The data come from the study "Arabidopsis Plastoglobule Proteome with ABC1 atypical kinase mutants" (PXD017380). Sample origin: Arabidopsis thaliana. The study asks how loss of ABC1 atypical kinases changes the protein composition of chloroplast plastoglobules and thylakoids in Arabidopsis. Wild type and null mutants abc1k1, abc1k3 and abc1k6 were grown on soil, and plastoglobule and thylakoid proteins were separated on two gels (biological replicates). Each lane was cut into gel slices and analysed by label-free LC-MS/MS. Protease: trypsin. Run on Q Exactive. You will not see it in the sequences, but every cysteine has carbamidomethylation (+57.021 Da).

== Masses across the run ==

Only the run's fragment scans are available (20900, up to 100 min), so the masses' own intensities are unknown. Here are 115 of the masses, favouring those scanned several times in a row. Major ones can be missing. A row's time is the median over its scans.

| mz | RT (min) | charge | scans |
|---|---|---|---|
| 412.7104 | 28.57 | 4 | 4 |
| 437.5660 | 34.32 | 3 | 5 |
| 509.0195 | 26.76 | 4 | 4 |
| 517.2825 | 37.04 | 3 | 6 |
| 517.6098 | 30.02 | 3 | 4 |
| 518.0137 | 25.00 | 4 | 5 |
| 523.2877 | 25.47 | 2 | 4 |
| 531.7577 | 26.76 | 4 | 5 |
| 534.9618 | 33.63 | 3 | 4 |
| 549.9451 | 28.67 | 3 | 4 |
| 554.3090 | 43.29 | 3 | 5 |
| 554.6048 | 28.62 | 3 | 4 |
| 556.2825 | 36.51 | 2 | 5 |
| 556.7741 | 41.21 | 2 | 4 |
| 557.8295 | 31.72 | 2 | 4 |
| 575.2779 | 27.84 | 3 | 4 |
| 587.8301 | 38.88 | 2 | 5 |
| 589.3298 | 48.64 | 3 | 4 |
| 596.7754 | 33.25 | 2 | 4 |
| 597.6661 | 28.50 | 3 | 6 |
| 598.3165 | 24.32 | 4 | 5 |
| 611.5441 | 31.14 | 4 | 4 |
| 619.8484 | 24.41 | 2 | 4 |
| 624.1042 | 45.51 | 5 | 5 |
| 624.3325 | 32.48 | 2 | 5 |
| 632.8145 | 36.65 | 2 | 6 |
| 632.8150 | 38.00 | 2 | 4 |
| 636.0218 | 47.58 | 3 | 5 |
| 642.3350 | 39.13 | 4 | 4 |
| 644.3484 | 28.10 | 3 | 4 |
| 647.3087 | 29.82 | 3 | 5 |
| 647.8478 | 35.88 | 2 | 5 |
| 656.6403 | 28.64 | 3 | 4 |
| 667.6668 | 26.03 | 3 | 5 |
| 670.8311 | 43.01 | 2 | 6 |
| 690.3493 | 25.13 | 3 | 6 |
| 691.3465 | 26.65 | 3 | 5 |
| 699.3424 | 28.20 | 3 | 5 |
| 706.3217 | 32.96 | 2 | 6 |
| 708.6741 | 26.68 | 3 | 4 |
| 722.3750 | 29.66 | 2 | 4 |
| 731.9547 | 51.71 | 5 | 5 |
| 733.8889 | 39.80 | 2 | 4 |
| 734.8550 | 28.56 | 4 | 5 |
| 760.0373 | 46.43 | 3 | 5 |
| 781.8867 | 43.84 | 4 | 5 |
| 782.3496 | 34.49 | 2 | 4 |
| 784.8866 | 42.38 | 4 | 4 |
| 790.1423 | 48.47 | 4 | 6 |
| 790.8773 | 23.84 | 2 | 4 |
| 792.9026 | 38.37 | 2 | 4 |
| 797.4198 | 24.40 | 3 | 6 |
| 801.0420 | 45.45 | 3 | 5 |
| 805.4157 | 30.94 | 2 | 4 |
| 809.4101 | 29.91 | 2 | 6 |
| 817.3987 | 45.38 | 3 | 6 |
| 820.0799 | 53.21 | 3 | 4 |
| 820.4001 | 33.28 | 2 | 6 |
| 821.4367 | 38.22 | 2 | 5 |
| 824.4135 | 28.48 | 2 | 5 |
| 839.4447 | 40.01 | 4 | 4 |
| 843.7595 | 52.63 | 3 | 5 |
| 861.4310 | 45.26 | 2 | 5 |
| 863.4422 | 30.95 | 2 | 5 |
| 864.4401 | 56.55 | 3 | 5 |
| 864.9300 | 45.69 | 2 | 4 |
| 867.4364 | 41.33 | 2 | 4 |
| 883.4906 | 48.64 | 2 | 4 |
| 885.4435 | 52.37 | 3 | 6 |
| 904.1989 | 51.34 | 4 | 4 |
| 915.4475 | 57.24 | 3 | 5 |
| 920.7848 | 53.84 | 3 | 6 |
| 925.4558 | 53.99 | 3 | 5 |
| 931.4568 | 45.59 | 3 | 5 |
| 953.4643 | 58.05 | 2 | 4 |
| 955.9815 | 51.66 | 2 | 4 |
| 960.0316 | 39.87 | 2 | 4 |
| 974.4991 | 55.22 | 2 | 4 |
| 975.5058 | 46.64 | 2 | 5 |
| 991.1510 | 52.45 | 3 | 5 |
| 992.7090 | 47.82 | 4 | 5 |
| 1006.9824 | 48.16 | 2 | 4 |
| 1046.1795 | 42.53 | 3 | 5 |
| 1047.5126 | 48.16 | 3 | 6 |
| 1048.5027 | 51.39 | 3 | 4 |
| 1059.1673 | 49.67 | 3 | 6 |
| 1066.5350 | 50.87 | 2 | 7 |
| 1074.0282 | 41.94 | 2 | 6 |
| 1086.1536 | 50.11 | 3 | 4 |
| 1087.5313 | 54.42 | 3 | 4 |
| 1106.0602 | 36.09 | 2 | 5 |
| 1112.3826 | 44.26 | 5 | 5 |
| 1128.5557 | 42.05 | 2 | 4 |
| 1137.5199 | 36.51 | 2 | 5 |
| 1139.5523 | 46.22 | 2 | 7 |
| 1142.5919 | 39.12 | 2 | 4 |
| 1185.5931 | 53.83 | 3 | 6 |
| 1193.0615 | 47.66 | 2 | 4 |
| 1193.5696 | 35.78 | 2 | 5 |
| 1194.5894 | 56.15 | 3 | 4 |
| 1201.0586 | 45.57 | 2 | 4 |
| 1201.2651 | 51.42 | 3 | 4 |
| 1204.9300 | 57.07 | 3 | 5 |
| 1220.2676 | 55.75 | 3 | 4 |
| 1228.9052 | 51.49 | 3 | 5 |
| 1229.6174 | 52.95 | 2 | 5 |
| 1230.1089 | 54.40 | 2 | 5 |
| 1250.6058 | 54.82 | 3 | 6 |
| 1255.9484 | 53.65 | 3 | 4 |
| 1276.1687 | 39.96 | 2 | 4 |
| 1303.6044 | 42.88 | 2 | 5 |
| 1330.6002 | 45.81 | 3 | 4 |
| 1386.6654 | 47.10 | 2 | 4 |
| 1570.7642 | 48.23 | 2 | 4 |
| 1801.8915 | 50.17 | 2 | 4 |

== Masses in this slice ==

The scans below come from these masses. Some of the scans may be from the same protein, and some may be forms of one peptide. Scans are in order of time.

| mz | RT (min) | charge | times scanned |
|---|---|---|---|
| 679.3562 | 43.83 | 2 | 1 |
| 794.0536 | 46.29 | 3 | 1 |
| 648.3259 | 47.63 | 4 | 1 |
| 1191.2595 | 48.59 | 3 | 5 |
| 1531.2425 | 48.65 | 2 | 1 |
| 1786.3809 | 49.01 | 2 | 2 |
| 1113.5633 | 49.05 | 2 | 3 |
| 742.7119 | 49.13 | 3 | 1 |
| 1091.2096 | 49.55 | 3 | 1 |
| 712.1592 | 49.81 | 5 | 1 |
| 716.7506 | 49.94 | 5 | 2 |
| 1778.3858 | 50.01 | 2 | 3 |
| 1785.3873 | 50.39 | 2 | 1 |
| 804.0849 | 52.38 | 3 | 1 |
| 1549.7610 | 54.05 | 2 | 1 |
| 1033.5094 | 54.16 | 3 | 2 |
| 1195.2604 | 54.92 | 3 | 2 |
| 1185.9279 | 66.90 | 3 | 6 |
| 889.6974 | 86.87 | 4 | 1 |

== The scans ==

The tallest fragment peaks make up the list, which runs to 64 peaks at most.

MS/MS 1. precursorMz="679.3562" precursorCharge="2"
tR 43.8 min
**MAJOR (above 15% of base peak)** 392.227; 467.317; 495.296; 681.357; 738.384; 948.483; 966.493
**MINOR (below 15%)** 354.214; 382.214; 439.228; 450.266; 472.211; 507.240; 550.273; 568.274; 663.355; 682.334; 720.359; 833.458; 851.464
Candidate peptides:
- IGGGPLGEGLDPLY: 0.90
Source protein: Chlorophyll a-b binding protein 2.2, chloroplastic (LHCB2.2, Q9S7J7) (or a close relative)
Annotated peaks: y4 507.240, b5 382.214, b6 495.296, b8 681.357, b9 738.384, b10 851.464, b11 966.493, b8-H2O 663.355, b9-H2O 720.359, b10-H2O 833.458, b11-H2O 948.483, a5 354.214

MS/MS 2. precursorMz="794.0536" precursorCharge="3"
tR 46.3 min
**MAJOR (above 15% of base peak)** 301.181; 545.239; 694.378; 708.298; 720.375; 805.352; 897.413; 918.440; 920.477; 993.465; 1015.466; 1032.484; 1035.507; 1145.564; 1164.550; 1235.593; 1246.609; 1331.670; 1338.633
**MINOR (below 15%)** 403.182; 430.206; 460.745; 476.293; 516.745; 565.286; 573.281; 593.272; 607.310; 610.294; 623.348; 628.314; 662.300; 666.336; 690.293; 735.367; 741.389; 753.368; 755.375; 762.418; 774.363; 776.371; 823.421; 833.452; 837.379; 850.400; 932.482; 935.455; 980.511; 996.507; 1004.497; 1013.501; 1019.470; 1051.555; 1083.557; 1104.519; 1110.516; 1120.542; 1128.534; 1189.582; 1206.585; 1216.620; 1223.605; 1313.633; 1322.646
Candidate peptides:
- YPGGAFDPLNLAEDPEAFSELK: 0.85
- PYGGAFDPLNLAEDPEAFSELK: 0.10
Source protein: Chlorophyll a-b binding protein 2.2, chloroplastic (LHCB2.2, Q9S7J7) (or a close relative)
Annotated peaks for the leading candidate: y5 623.348, y6 694.378, y7 823.421, y8 920.477, y8^2 460.745, y9 1035.507, y10 1164.550, y11 1235.593, b6 593.272, b7 708.298, b8 805.352, b9 918.440, b10 1032.484, b11 1145.564, b12 1216.620, y12-NH3 1331.670, y12-NH3^2 666.336, b7-H2O 690.293, b10-NH3 1015.466, b11-NH3 1128.534, int. PGGAFD 545.239

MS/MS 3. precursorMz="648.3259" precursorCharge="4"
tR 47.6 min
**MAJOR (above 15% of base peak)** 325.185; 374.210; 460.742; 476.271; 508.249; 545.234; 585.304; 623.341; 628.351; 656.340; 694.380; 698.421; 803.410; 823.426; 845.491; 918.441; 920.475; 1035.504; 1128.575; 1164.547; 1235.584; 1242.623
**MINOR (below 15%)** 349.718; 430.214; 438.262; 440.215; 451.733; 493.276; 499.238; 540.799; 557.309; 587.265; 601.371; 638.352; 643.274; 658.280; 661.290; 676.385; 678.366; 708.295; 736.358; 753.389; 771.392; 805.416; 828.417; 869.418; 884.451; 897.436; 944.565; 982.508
Against scan 2, this peptide measures about 210.14 Da heavier. Recurring here: that scan's y5, y6, y7, y8, y8^2, y9, y10 and y11. Shifted by that mass: scan 2's b6 to 803.410 (b8 here), b7 to 918.441 (b9 here), b9 to 1128.575 (b11 here), b10 to 1242.623 (b12 here).
Candidate peptides:
- PLYPGGAFDPLNLAEDPEAFSELK: 0.99
Source protein: Chlorophyll a-b binding protein 2.2, chloroplastic (LHCB2.2, Q9S7J7) (or a close relative)
Annotated peaks: y4 476.271, y5 623.341, y6 694.380, y7 823.426, y8 920.475, y8^2 460.742, y9 1035.504, y10 1164.547, y11 1235.584, b3 374.210, b6 585.304, b7 656.340, b8 803.410, b9 918.441, b11 1128.575, b12 1242.623, y7-H2O 805.416, y8-H2O^2 451.733, y15-NH3^2 828.417, a6 557.309, a7 628.351, int. PGGAF 430.214, int. DPLN 440.215, int. PGGAFD 545.234, int. PLNLAE 638.352, int. PEAFSE 661.290

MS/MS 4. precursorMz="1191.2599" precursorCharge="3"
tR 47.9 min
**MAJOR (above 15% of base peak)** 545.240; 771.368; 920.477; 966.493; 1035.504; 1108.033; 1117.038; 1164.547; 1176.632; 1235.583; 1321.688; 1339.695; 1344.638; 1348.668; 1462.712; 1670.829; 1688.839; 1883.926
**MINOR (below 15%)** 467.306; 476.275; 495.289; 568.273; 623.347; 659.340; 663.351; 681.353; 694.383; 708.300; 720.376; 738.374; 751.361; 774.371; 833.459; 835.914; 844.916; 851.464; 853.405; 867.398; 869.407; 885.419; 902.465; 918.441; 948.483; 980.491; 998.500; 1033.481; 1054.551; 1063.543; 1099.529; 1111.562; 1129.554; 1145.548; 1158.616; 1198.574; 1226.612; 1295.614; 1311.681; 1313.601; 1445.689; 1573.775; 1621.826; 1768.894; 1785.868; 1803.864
Compared with scan 3, this peptide measures about 981.48 Da heavier. Recurring here: that scan's y4, y5, y6, y8, y9, y10 and y11.
Candidate peptides:
- IGGGPLGEGLDPLYPGGAFDP(ox)LNLAEDPEAFSELK: 0.75
Source protein: Chlorophyll a-b binding protein 2.2, chloroplastic (LHCB2.2, Q9S7J7) (or a close relative), if the peptide is right
Annotated peaks: y4 476.275, y5 623.347, y6 694.383, y8 920.477, y9 1035.504, y10 1164.547, y11 1235.583, y12 1348.668, y13 1462.712, y15 1688.839, y16 1803.864, y21^2 1117.038, y22^2 1198.574, b6 495.289, b8 681.353, b9 738.374, b10 851.464, b11 966.493, b12 1063.543, b13 1176.632, b14 1339.695, b18 1621.826, b19 1768.894, b20 1883.926, y8-H2O 902.465, y13-NH3 1445.689, y15-H2O 1670.829, y15-H2O^2 835.914, y16-H2O 1785.868, y21-H2O^2 1108.033, b8-H2O 663.351, b9-H2O 720.376, b10-H2O 833.459, b11-H2O 948.483, b13-H2O 1158.616, b14-H2O 1321.688, int. PGGAFD 545.240

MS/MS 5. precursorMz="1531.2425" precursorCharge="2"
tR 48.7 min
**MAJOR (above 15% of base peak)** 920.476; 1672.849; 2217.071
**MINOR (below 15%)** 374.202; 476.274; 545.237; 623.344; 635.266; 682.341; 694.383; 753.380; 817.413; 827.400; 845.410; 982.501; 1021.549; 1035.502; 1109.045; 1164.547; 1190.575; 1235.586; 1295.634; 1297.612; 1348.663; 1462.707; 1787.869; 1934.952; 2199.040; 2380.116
Relative to scan 3, this peptide measures about 471.20 Da heavier. The peaks in common include scan 3's y4, y5, y6, y8, y9, y10 and y11. Moved by the same mass: that scan's b3 to 845.410 (b8 here).
Candidate peptides:
- GEGLDPLYPGGAFDPLNLAEDPEAFSELK: 0.99
Source protein: Chlorophyll a-b binding protein 2.2, chloroplastic (LHCB2.2, Q9S7J7) (or a close relative)
Annotated peaks: y4 476.274, y5 623.344, y6 694.383, y8 920.476, y9 1035.502, y10 1164.547, y11 1235.586, y12 1348.663, y13 1462.707, y15 1672.849, y16 1787.869, y17 1934.952, y21 2217.071, y21^2 1109.045, y22 2380.116, y22^2 1190.575, y24^2 1295.634, b7 682.341, b8 845.410, y21-H2O 2199.040, b8-H2O 827.400, a8 817.413, int. PGGAFD 545.237

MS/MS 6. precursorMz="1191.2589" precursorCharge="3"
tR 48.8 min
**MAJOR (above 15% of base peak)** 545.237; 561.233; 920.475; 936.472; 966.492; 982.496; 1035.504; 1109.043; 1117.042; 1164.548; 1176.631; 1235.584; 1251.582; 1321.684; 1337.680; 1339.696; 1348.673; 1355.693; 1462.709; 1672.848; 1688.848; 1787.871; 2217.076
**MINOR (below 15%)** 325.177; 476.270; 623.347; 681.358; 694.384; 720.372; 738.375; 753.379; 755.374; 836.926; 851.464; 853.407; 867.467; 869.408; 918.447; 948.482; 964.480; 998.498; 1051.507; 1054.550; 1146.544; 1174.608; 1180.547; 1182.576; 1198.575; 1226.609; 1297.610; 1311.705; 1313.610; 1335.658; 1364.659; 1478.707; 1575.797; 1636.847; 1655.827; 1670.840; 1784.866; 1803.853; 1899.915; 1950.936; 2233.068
Compared with scan 5, this peptide measures about 510.28 Da heavier. Shared peaks include scan 5's y8, y9, y10, y11, y12, y13, y15 and y16.
Candidate peptides:
- IGGGPLGEGLDPLYP(ox)GGAFDPLNLAEDPEAFSELK: 0.60
Source protein: Chlorophyll a-b binding protein 2.2, chloroplastic (LHCB2.2, Q9S7J7) (or a close relative), if the peptide is right
Annotated peaks: y4 476.270, y5 623.347, y6 694.384, y8 920.475, y9 1035.504, y10 1164.548, y11 1235.584, y12 1348.673, y13 1462.709, y14 1575.797, y15 1672.848, y15^2 836.926, y16 1787.871, y21 2233.068, y21^2 1117.042, y22^2 1198.575, b8 681.358, b9 738.375, b10 851.464, b11 966.492, b13 1176.631, b14 1339.696, b20 1899.915, y10-H2O 1146.544, y15-NH3 1655.827, y20-H2O^2 1051.507, b9-H2O 720.372, b11-H2O 948.482, b14-H2O 1321.684, a14 1311.705, int. P(ox)GGAFD 561.233

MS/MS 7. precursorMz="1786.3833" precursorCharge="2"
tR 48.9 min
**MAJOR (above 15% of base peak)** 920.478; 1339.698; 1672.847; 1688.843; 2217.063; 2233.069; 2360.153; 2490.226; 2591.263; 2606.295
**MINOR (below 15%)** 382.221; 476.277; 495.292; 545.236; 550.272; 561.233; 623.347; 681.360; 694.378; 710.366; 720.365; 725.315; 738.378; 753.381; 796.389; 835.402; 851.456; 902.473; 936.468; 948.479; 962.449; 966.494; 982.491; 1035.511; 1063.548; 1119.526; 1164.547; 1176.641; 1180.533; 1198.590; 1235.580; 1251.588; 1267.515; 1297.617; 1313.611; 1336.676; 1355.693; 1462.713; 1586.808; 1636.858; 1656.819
Against scan 5, this peptide measures about 510.28 Da heavier. Recurring here: that scan's y5, y6, y8, y9, y10, y11, y13 and y15.
Candidate peptides:
- IGGGPLGEGLDPLYP(ox)GGAFDPLNLAEDPEAFSELK: 0.65
Source protein: Chlorophyll a-b binding protein 2.2, chloroplastic (LHCB2.2, Q9S7J7) (or a close relative), if the peptide is right
Annotated peaks: y4 476.277, y5 623.347, y6 694.378, y8 920.478, y9 1035.511, y10 1164.547, y11 1235.580, y13 1462.713, y15 1672.847, y21 2233.069, y22^2 1198.590, y24 2606.295, b6 495.292, b8 681.360, b9 738.378, b10 851.456, b11 966.494, b12 1063.548, b13 1176.641, b14 1339.698, y8-H2O 902.473, b9-H2O 720.365, b11-H2O 948.479, int. P(ox)GGAFD 561.233

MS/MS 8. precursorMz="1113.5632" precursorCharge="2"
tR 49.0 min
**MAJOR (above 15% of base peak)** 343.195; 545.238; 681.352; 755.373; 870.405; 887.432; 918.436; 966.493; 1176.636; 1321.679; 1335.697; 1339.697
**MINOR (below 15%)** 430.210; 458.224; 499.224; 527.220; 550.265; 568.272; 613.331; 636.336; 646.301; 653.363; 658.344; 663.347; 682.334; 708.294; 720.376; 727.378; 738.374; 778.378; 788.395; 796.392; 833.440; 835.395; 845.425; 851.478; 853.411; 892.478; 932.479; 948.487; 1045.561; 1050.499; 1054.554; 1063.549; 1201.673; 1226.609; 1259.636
Relative to scan 1, the neutral mass is about 868.41 Da heavier. Shared peaks include that scan's b8, b9, b10 and b11.
Candidate peptides:
- IGGGPLGEGLDPLYPGGAFDPLN: 0.90
Source protein: Chlorophyll a-b binding protein 2.2, chloroplastic (LHCB2.2, Q9S7J7) (or a close relative)
Annotated peaks: y3 343.195, y4 458.224, y9 887.432, y10 1050.499, b8 681.352, b9 738.374, b10 851.478, b11 966.493, b12 1063.549, b13 1176.636, b14 1339.697, y9-NH3 870.405, b8-H2O 663.347, b9-H2O 720.376, b10-H2O 833.440, b11-H2O 948.487, b14-H2O 1321.679, a8 653.363, int. PGGAF 430.210, int. PGGAFD 545.238

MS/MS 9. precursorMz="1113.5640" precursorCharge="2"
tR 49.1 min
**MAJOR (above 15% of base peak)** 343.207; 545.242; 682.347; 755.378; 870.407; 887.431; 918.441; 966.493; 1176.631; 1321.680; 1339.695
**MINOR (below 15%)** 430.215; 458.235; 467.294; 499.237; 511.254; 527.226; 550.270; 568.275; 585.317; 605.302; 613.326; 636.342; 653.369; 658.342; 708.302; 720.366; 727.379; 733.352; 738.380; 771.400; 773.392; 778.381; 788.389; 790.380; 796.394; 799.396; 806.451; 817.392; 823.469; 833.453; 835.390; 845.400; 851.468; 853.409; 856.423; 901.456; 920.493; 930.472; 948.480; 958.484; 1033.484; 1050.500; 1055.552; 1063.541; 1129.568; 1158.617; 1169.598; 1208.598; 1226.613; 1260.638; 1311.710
Same precursor as scan 8 and at about the same time. Recurring here: that scan's b10, b11, b12, b13, b14, y4, y9 and y10.
Candidate peptides:
- IGGGPLGEGLDPLYPGGAFDPLN: 0.90
Source protein: Chlorophyll a-b binding protein 2.2, chloroplastic (LHCB2.2, Q9S7J7) (or a close relative)
Annotated peaks: y4 458.235, y5 605.302, y7 733.352, y8 790.380, y9 887.431, y10 1050.500, y12 1260.638, b9 738.380, b10 851.468, b11 966.493, b12 1063.541, b13 1176.631, b14 1339.695, y9-NH3 870.407, y10-NH3 1033.484, b9-H2O 720.366, b10-H2O 833.453, b11-H2O 948.480, b13-H2O 1158.617, b14-H2O 1321.680, a10 823.469, a14 1311.710, int. PGGAFD 545.242

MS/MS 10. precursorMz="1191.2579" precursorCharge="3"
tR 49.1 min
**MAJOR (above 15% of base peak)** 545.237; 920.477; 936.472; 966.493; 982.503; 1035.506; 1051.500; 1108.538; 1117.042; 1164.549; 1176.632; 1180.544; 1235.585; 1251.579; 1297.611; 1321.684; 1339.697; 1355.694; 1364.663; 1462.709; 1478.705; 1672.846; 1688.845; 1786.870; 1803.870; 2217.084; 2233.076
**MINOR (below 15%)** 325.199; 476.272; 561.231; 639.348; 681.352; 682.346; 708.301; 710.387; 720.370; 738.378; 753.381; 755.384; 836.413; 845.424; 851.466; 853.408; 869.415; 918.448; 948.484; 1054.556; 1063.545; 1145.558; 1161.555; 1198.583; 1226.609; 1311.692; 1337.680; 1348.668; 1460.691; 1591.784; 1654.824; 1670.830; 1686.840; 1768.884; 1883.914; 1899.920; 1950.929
Candidate peptides:
- IGGGPLGEGLDPLYPGGAFDPLNLAEDP(ox)EAFSELK: 0.50
Source protein: Chlorophyll a-b binding protein 2.2, chloroplastic (LHCB2.2, Q9S7J7) (or a close relative), if the peptide is right
Annotated peaks: y4 476.272, y8 936.472, y9 1051.500, y10 1180.544, y11 1251.579, y12 1364.663, y13 1478.705, y14 1591.784, y15 1688.845, y16 1803.870, y17 1950.929, y21 2233.076, y21^2 1117.042, y22^2 1198.583, b9 738.378, b10 851.466, b11 966.493, b12 1063.545, b13 1176.632, b14 1339.697, b19 1768.884, b20 1883.914, y13-H2O 1460.691, y15-H2O 1670.830, y15-NH3^2 836.413, y21-NH3^2 1108.538, b9-H2O 720.370, b11-H2O 948.484, b14-H2O 1321.684, a9 710.387, a14 1311.692, int. PGGAFD 545.237

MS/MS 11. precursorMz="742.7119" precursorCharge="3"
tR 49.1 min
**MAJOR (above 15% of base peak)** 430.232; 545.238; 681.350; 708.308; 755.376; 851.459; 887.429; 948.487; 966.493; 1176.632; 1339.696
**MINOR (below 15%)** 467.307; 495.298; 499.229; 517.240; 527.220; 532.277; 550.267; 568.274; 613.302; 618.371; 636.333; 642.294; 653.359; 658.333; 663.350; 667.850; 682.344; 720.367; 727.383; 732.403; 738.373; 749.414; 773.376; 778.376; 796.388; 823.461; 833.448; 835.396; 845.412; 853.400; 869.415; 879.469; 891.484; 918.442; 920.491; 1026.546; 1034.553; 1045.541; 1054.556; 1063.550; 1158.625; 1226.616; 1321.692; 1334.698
The same neutral mass as scan 9, at another charge and at about the same time. Recurring here: that scan's b9, b10, b11, b12, b13, b14 and y9.
Candidate peptides:
- IGGGPLGEGLDPLYPGGAFDPLN: 0.90
Source protein: Chlorophyll a-b binding protein 2.2, chloroplastic (LHCB2.2, Q9S7J7) (or a close relative)
Annotated peaks: y9 887.429, b6 495.298, b8 681.350, b9 738.373, b10 851.459, b11 966.493, b12 1063.550, b13 1176.632, b14 1339.696, y9-H2O 869.415, b8-H2O 663.350, b9-H2O 720.367, b10-H2O 833.448, b11-H2O 948.487, b12-H2O 1045.541, b13-H2O 1158.625, b14-H2O 1321.692, int. PGGAFD 545.238

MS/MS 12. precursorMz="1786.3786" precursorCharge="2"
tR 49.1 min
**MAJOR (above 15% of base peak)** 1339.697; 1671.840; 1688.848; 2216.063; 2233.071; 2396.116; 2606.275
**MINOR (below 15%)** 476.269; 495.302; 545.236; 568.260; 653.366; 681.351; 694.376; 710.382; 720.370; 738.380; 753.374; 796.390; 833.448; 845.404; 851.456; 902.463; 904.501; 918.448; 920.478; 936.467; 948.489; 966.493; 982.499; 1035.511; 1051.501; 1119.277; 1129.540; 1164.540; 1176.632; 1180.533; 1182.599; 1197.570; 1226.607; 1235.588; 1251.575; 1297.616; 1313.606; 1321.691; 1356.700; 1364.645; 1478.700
Candidate peptides:
- IGGGPLGEGLDPLYPGGAFDPLNLAEDP(ox)EAFSELK: 0.35
Source protein: Chlorophyll a-b binding protein 2.2, chloroplastic (LHCB2.2, Q9S7J7) (or a close relative), if the peptide is right
Annotated peaks: y4 476.269, y6 694.376, y8 936.467, y9 1051.501, y10 1180.533, y11 1251.575, y12 1364.645, y13 1478.700, y15 1688.848, y21 2233.071, y22 2396.116, y24 2606.275, b6 495.302, b8 681.351, b9 738.380, b10 851.456, b11 966.493, b13 1176.632, b14 1339.697, y8-H2O 918.448, y15-NH3 1671.840, y21-NH3 2216.063, b9-H2O 720.370, b10-H2O 833.448, b11-H2O 948.489, b14-H2O 1321.691, a8 653.366, a9 710.382, int. PGGAFD 545.236

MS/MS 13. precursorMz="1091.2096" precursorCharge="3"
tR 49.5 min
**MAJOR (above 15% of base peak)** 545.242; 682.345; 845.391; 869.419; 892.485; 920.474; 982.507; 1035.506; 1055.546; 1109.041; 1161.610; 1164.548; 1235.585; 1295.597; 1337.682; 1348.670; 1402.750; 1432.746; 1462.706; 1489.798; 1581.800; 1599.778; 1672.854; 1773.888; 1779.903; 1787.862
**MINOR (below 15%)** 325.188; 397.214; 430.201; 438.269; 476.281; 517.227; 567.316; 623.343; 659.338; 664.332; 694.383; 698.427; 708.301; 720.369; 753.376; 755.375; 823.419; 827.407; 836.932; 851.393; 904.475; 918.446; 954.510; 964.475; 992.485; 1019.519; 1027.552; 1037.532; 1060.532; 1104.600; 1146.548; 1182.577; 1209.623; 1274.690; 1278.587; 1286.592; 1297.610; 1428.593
Compared with scan 5, this peptide measures about 210.14 Da heavier. The peaks in common include scan 5's y9, y10, y11, y12, y13, y15, y16 and y21^2. Shifted by that mass: that scan's b7 to 892.485 (b9 here), b8 to 1055.546 (b10 here).
Candidate peptides:
- PLGEGLDPLYPGGAFDPLNLAEDPEAFSELK: 0.99
Source protein: Chlorophyll a-b binding protein 2.2, chloroplastic (LHCB2.2, Q9S7J7) (or a close relative)
Annotated peaks: y5 623.343, y6 694.383, y7 823.419, y8 920.474, y9 1035.506, y10 1164.548, y11 1235.585, y12 1348.670, y13 1462.706, y15 1672.854, y15^2 836.932, y16 1787.862, y21^2 1109.041, b4 397.214, b6 567.316, b7 682.345, b9 892.485, b10 1055.546, b12 1209.623, b14 1337.682, b16 1599.778, y10-H2O 1146.548, b7-H2O 664.332, b10-H2O 1037.532, a10 1027.552, int. PLN 325.188, int. PGGAFD 545.242

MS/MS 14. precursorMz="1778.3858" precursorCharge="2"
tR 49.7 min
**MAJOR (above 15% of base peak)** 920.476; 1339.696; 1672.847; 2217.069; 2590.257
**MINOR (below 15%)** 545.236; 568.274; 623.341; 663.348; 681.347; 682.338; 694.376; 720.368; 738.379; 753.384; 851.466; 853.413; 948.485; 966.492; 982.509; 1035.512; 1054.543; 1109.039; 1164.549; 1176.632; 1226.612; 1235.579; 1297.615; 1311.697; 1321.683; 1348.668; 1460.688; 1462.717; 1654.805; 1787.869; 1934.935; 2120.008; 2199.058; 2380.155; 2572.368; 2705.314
Relative to scan 13, the neutral mass is about 284.15 Da heavier. Shared peaks include that scan's y9, y10, y11, y12, y13, y15, y16 and y21^2. Shifted by that mass: scan 13's b6 to 851.466 (b10 here), b7 to 966.492 (b11 here), b9 to 1176.632 (b13 here), b10 to 1339.696 (b14 here).
Candidate peptides:
- IGGGPLGEGLDPLYPGGAFDPLNLAEDPEAFSELK: 0.99
Source protein: Chlorophyll a-b binding protein 2.2, chloroplastic (LHCB2.2, Q9S7J7) (or a close relative)
Annotated peaks: y5 623.341, y6 694.376, y8 920.476, y9 1035.512, y10 1164.549, y11 1235.579, y12 1348.668, y13 1462.717, y15 1672.847, y16 1787.869, y17 1934.935, y20 2120.008, y21 2217.069, y21^2 1109.039, y22 2380.155, y24 2590.257, y25 2705.314, b8 681.347, b9 738.379, b10 851.466, b11 966.492, b13 1176.632, b14 1339.696, y21-H2O 2199.058, b8-H2O 663.348, b9-H2O 720.368, b11-H2O 948.485, b14-H2O 1321.683, a14 1311.697, int. PGGAFD 545.236

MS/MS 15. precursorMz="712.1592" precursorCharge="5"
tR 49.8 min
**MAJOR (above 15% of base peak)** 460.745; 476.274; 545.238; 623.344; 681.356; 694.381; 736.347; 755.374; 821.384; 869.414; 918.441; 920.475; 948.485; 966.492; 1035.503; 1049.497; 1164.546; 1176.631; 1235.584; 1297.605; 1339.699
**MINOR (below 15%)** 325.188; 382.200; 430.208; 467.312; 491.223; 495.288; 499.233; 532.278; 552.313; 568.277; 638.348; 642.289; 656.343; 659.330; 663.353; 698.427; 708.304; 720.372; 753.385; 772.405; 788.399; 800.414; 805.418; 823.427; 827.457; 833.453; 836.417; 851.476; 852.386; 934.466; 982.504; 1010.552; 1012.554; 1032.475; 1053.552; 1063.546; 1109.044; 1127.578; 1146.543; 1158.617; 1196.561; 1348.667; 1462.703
Candidate peptides:
- IGGGPLGEGLDPLYPGGAFDPLNLAEDPEAFSELK selected as M+1: 0.99
Source protein: Chlorophyll a-b binding protein 2.2, chloroplastic (LHCB2.2, Q9S7J7) (or a close relative)
Annotated peaks: y4 476.274, y5 623.344, y6 694.381, y7 823.427, y8 920.475, y8^2 460.745, y9 1035.503, y10 1164.546, y11 1235.584, y12 1348.667, y13 1462.703, y14^2 788.399, y21^2 1109.044, b6 495.288, b7 552.313, b8 681.356, b10 851.476, b11 966.492, b12 1063.546, b13 1176.631, b14 1339.699, y7-H2O 805.418, y10-H2O 1146.543, b8-H2O 663.353, b9-H2O 720.372, b10-H2O 833.453, b11-H2O 948.485, b13-H2O 1158.617, int. PLN 325.188, int. PGGAF 430.208, int. PGGAFD 545.238

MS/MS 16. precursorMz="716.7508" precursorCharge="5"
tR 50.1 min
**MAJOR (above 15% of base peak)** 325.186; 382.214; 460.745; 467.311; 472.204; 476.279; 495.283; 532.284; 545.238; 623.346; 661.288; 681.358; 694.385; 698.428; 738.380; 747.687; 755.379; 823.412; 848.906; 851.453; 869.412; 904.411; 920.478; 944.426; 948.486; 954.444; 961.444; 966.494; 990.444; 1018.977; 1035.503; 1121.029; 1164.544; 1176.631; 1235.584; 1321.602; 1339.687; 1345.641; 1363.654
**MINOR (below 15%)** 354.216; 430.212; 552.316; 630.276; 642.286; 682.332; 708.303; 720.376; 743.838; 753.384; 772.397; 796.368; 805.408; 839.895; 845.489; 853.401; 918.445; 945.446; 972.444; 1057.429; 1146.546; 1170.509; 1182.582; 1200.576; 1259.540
Against scan 14, this peptide measures about 23.96 Da heavier. The peaks in common include that scan's b10, b11, b13, b14, y5, y6, y8 and y9. Shifted by that mass, divided by the ion's charge: that scan's y11 to 1259.540, y21^2 to 1121.029.
Candidate peptides:
- IGGGPLGEGLDPLYPGGAFDPLNLAEDPEAFSELK plus an aluminium ion in place of three protons (+23.958 Da), site not determined: 0.90
Source protein: Chlorophyll a-b binding protein 2.2, chloroplastic (LHCB2.2, Q9S7J7) (or a close relative)
Annotated peaks: y4 476.279, y5 623.346, y6 694.385, y7 823.412, y8 920.478, y8^2 460.745, y9 1035.503, y11 1259.540, y11^2 630.276, y13^2 743.838, y15^2 848.906, y21^2 1121.029, b5 382.214, b7 552.316, b8 681.358, b9 738.380, b10 851.453, b11 966.494, b13 1176.631, b14 1339.687, y7-H2O 805.408, y10-H2O 1170.509, y15-H2O^2 839.895, b9-H2O 720.376, b11-H2O 948.486, a5 354.216, int. PLN 325.186, int. PGGAF 430.212, int. PGGAFD 545.238, int. PEAFSE 661.288

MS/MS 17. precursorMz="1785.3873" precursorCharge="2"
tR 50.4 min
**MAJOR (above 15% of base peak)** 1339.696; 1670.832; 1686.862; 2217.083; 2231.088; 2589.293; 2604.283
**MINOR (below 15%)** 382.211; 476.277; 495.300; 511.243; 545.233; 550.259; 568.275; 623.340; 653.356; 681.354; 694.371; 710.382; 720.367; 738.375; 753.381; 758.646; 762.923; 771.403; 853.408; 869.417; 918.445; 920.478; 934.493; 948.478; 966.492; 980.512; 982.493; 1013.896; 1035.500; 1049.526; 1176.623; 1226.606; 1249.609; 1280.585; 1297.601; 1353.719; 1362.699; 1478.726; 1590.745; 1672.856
Candidate peptides:
- IGGGPLGEGLDPLYPGGAFDPLNLAEDPE(me)AFSELK: 0.20
- IGGGPLGEGLDPLYPGGAFDPLNLAE(me)DPEAFSELK: 0.15
- IGGGPLGEGLDPLYPGGAFDPLNLAED(me)PEAFSELK: 0.05
Source protein: Chlorophyll a-b binding protein 2.2, chloroplastic (LHCB2.2, Q9S7J7) (or a close relative), if the peptide is right
Annotated peaks for the leading candidate: y4 476.277, y5 623.340, y6 694.371, y8 934.493, y9 1049.526, y11 1249.609, y12 1362.699, y15 1686.862, y21 2231.088, y24 2604.283, b5 382.211, b6 495.300, b8 681.354, b9 738.375, b11 966.492, b13 1176.623, b14 1339.696, b9-H2O 720.367, b11-H2O 948.478, a9 710.382, int. PGGAFD 545.233

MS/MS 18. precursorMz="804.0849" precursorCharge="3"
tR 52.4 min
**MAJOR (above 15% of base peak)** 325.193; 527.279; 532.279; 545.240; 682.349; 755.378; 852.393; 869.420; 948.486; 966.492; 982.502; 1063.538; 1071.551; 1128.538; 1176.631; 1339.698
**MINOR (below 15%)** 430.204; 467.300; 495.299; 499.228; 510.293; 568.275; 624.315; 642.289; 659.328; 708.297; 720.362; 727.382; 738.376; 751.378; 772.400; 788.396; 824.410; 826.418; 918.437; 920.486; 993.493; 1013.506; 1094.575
Against scan 11, the neutral mass is about 184.12 Da heavier. Recurring here: scan 11's b6, b9, b11, b12, b13 and b14. Shifted by that mass: that scan's y9 to 1071.551 (y11 here).
Candidate peptides:
- IGGGPLGEGLDPLYPGGAFDPLNLA: 0.90
Source protein: Chlorophyll a-b binding protein 2.2, chloroplastic (LHCB2.2, Q9S7J7) (or a close relative)
Annotated peaks: y11 1071.551, b6 495.299, b9 738.376, b11 966.492, b12 1063.538, b13 1176.631, b14 1339.698, y5-NH3 510.293, y7-NH3 772.400, b9-H2O 720.362, b11-H2O 948.486, a6 467.300, int. PGGAFD 545.240

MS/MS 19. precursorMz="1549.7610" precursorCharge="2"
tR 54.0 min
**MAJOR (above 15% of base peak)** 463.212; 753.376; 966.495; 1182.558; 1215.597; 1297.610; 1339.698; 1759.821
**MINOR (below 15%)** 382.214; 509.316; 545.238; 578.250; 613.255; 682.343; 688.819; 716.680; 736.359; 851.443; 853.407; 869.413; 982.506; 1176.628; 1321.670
Relative to scan 14, the neutral mass is about 457.25 Da lighter. Shared peaks include that scan's b11, b13 and b14. Moved by the same mass: that scan's y9 to 578.250 (y5 here), y15 to 1215.597 (y11 here), y21 to 1759.821 (y17 here).
Candidate peptides:
- IGGGPLGEGLDPLYPGGAFDPLNLAEDPEAF: 0.60
Source protein: Chlorophyll a-b binding protein 2.2, chloroplastic (LHCB2.2, Q9S7J7) (or a close relative), if the peptide is right
Annotated peaks: y5 578.250, y11 1215.597, y17 1759.821, b5 382.214, b11 966.495, b13 1176.628, b14 1339.698, b14-H2O 1321.670, int. PGGAFD 545.238

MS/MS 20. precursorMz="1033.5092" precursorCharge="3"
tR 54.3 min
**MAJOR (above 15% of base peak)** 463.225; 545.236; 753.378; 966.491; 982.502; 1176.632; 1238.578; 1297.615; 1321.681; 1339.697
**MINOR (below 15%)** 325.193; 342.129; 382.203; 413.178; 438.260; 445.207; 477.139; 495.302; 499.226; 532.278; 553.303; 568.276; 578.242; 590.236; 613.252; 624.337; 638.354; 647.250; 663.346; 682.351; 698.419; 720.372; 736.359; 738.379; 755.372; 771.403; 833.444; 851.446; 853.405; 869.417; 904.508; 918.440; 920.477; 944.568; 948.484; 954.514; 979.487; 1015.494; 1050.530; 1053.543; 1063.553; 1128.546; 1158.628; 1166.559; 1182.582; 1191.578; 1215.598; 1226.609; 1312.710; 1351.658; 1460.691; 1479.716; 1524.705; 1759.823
Against scan 14, this peptide measures about 457.25 Da lighter. Shared peaks include scan 14's b9, b11, b13 and b14. Shifted by that mass: that scan's y8 to 463.225 (y4 here), y15 to 1215.598 (y11 here), y21 to 1759.823 (y17 here).
Candidate peptides:
- IGGGPLGEGLDPLYPGGAFDPLNLAEDPEAF: 0.90
Source protein: Chlorophyll a-b binding protein 2.2, chloroplastic (LHCB2.2, Q9S7J7) (or a close relative)
Annotated peaks: y4 463.225, y5 578.242, y11 1215.598, y17 1759.823, b5 382.203, b6 495.302, b9 738.379, b10 851.446, b11 966.491, b12 1063.553, b13 1176.632, b14 1339.697, y4-H2O 445.207, b8-H2O 663.346, b9-H2O 720.372, b10-H2O 833.444, b11-H2O 948.484, b13-H2O 1158.628, b14-H2O 1321.681, int. EDP 342.129, int. PGGAFD 545.236, int. PLNLAE 638.354

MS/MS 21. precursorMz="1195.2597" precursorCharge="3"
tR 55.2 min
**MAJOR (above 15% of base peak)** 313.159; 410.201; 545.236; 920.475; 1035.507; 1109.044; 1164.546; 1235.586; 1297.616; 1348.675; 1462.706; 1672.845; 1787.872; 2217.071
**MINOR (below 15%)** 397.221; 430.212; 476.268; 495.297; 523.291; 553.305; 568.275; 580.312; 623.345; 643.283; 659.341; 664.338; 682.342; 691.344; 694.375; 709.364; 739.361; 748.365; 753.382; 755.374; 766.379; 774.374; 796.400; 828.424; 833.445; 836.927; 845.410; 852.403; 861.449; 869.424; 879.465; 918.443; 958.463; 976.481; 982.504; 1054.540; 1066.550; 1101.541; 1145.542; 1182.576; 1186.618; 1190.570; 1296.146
Compared with scan 14, the neutral mass is about 28.00 Da heavier. Recurring here: scan 14's y10, y11, y12, y13, y15, y16, y21 and y21^2. Moved by the same mass: that scan's b8 to 709.364, b9 to 766.379, b10 to 879.465.
Candidate peptides:
- (fo)-IGGGPLGEGLDPLYPGGAFDPLNLAEDPEAFSELK: 0.85
Source protein: Chlorophyll a-b binding protein 2.2, chloroplastic (LHCB2.2, Q9S7J7) (or a close relative)
Annotated peaks: y4 476.268, y5 623.345, y6 694.375, y8 920.475, y9 1035.507, y10 1164.546, y11 1235.586, y12 1348.675, y13 1462.706, y15 1672.845, y15^2 836.927, y16 1787.872, y21 2217.071, y21^2 1109.044, y22^2 1190.570, b5 410.201, b6 523.291, b7 580.312, b8 709.364, b9 766.379, b10 879.465, y15-NH3^2 828.424, b8-H2O 691.344, b9-H2O 748.365, b10-H2O 861.449, b11-H2O 976.481, b13-H2O 1186.618, a6 495.297, int. PGGAF 430.212, int. PGGAFD 545.236

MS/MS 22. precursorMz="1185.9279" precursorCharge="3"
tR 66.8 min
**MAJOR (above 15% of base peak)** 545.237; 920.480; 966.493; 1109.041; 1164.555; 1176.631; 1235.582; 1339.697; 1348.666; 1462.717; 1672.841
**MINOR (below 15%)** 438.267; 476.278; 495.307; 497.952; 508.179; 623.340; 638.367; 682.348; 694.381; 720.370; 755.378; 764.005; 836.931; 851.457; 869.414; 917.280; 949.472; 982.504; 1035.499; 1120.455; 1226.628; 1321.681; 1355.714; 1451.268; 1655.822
Same neutral mass as scan 14, at another charge, but 17 min later. Recurring here: scan 14's y8, y9, y10, y11, y12, y13, y15 and y21^2.
Candidate peptides:
- IGGGPLGEGLDPLYPGGAFDPLNLAEDPEAFSELK: 0.90
Source protein: Chlorophyll a-b binding protein 2.2, chloroplastic (LHCB2.2, Q9S7J7) (or a close relative)
Annotated peaks: y4 476.278, y5 623.340, y6 694.381, y8 920.480, y9 1035.499, y10 1164.555, y11 1235.582, y12 1348.666, y13 1462.717, y15 1672.841, y15^2 836.931, y21^2 1109.041, b10 851.457, b11 966.493, b13 1176.631, b14 1339.697, y15-NH3 1655.822, b9-H2O 720.370, b14-H2O 1321.681, int. PGGAFD 545.237

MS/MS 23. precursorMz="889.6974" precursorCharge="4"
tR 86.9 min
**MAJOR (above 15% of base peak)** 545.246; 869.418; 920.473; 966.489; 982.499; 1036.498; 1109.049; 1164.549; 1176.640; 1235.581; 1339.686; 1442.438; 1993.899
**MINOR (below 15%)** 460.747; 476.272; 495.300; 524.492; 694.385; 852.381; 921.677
Same neutral mass as scan 22, in a different charge state, but 20 min later. Shared peaks include scan 22's b13, b14, y4, y6, y8, y10, y11 and y21^2.
Candidate peptides:
- IGGGPLGEGLDPLYPGGAFDPLNLAEDPEAFSELK: 0.90
Source protein: Chlorophyll a-b binding protein 2.2, chloroplastic (LHCB2.2, Q9S7J7) (or a close relative)
Annotated peaks: y4 476.272, y6 694.385, y8 920.473, y8^2 460.747, y10 1164.549, y11 1235.581, y21^2 1109.049, b6 495.300, b11 966.489, b13 1176.640, b14 1339.686

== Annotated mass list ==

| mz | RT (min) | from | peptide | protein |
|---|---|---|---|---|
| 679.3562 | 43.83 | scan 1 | IGGGPLGEGLDPLY | LHCB2.2 (or a close relative) |
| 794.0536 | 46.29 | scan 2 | YPGGAFDPLNLAEDPEAFSELK | LHCB2.2 (or a close relative) |
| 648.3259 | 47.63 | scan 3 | PLYPGGAFDPLNLAEDPEAFSELK | LHCB2.2 (or a close relative) |
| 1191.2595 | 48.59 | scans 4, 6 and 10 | IGGGPLGEGLDPLYPGGAFDP(ox)LNLAEDPEAFSELK (uncertain) | LHCB2.2 (or a close relative), if the peptide is right |
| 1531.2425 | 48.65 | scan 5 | GEGLDPLYPGGAFDPLNLAEDPEAFSELK | LHCB2.2 (or a close relative) |
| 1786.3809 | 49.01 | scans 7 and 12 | IGGGPLGEGLDPLYP(ox)GGAFDPLNLAEDPEAFSELK (uncertain) | LHCB2.2 (or a close relative), if the peptide is right |
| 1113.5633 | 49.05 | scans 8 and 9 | IGGGPLGEGLDPLYPGGAFDPLN | LHCB2.2 (or a close relative) |
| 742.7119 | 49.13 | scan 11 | IGGGPLGEGLDPLYPGGAFDPLN | LHCB2.2 (or a close relative) |
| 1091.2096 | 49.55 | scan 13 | PLGEGLDPLYPGGAFDPLNLAEDPEAFSELK | LHCB2.2 (or a close relative) |
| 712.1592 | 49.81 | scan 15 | IGGGPLGEGLDPLYPGGAFDPLNLAEDPEAFSELK selected as M+1 | LHCB2.2 (or a close relative) |
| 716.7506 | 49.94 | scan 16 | IGGGPLGEGLDPLYPGGAFDPLNLAEDPEAFSELK plus an aluminium ion in place of three protons (+23.958 Da), site not determined | LHCB2.2 (or a close relative) |
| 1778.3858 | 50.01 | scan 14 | IGGGPLGEGLDPLYPGGAFDPLNLAEDPEAFSELK | LHCB2.2 (or a close relative) |
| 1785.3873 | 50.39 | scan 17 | IGGGPLGEGLDPLYPGGAFDPLNLAEDPE(me)AFSELK (only a guess) | LHCB2.2 (or a close relative), if the peptide is right |
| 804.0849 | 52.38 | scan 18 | IGGGPLGEGLDPLYPGGAFDPLNLA | LHCB2.2 (or a close relative) |
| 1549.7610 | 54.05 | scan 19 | IGGGPLGEGLDPLYPGGAFDPLNLAEDPEAF (uncertain) | LHCB2.2 (or a close relative), if the peptide is right |
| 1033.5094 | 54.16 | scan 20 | IGGGPLGEGLDPLYPGGAFDPLNLAEDPEAF | LHCB2.2 (or a close relative) |
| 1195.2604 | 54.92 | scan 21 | (fo)-IGGGPLGEGLDPLYPGGAFDPLNLAEDPEAFSELK | LHCB2.2 (or a close relative) |
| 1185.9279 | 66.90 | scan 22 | IGGGPLGEGLDPLYPGGAFDPLNLAEDPEAFSELK | LHCB2.2 (or a close relative) |
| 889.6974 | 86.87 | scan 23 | IGGGPLGEGLDPLYPGGAFDPLNLAEDPEAFSELK | LHCB2.2 (or a close relative) |

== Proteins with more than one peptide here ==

- Scans 1, 2, 3, 5, 8, 9, 11, 13, 14, 15, 16, 18, 20, 21, 22 and 23: 9 peptides of Chlorophyll a-b binding protein 2.2, chloroplastic (LHCB2.2, Q9S7J7). These scans cover residues 176-210 of its 265 residues. Each could also come from a close relative. Scans 4, 6, 7, 10, 12, 17 and 19 may belong here too.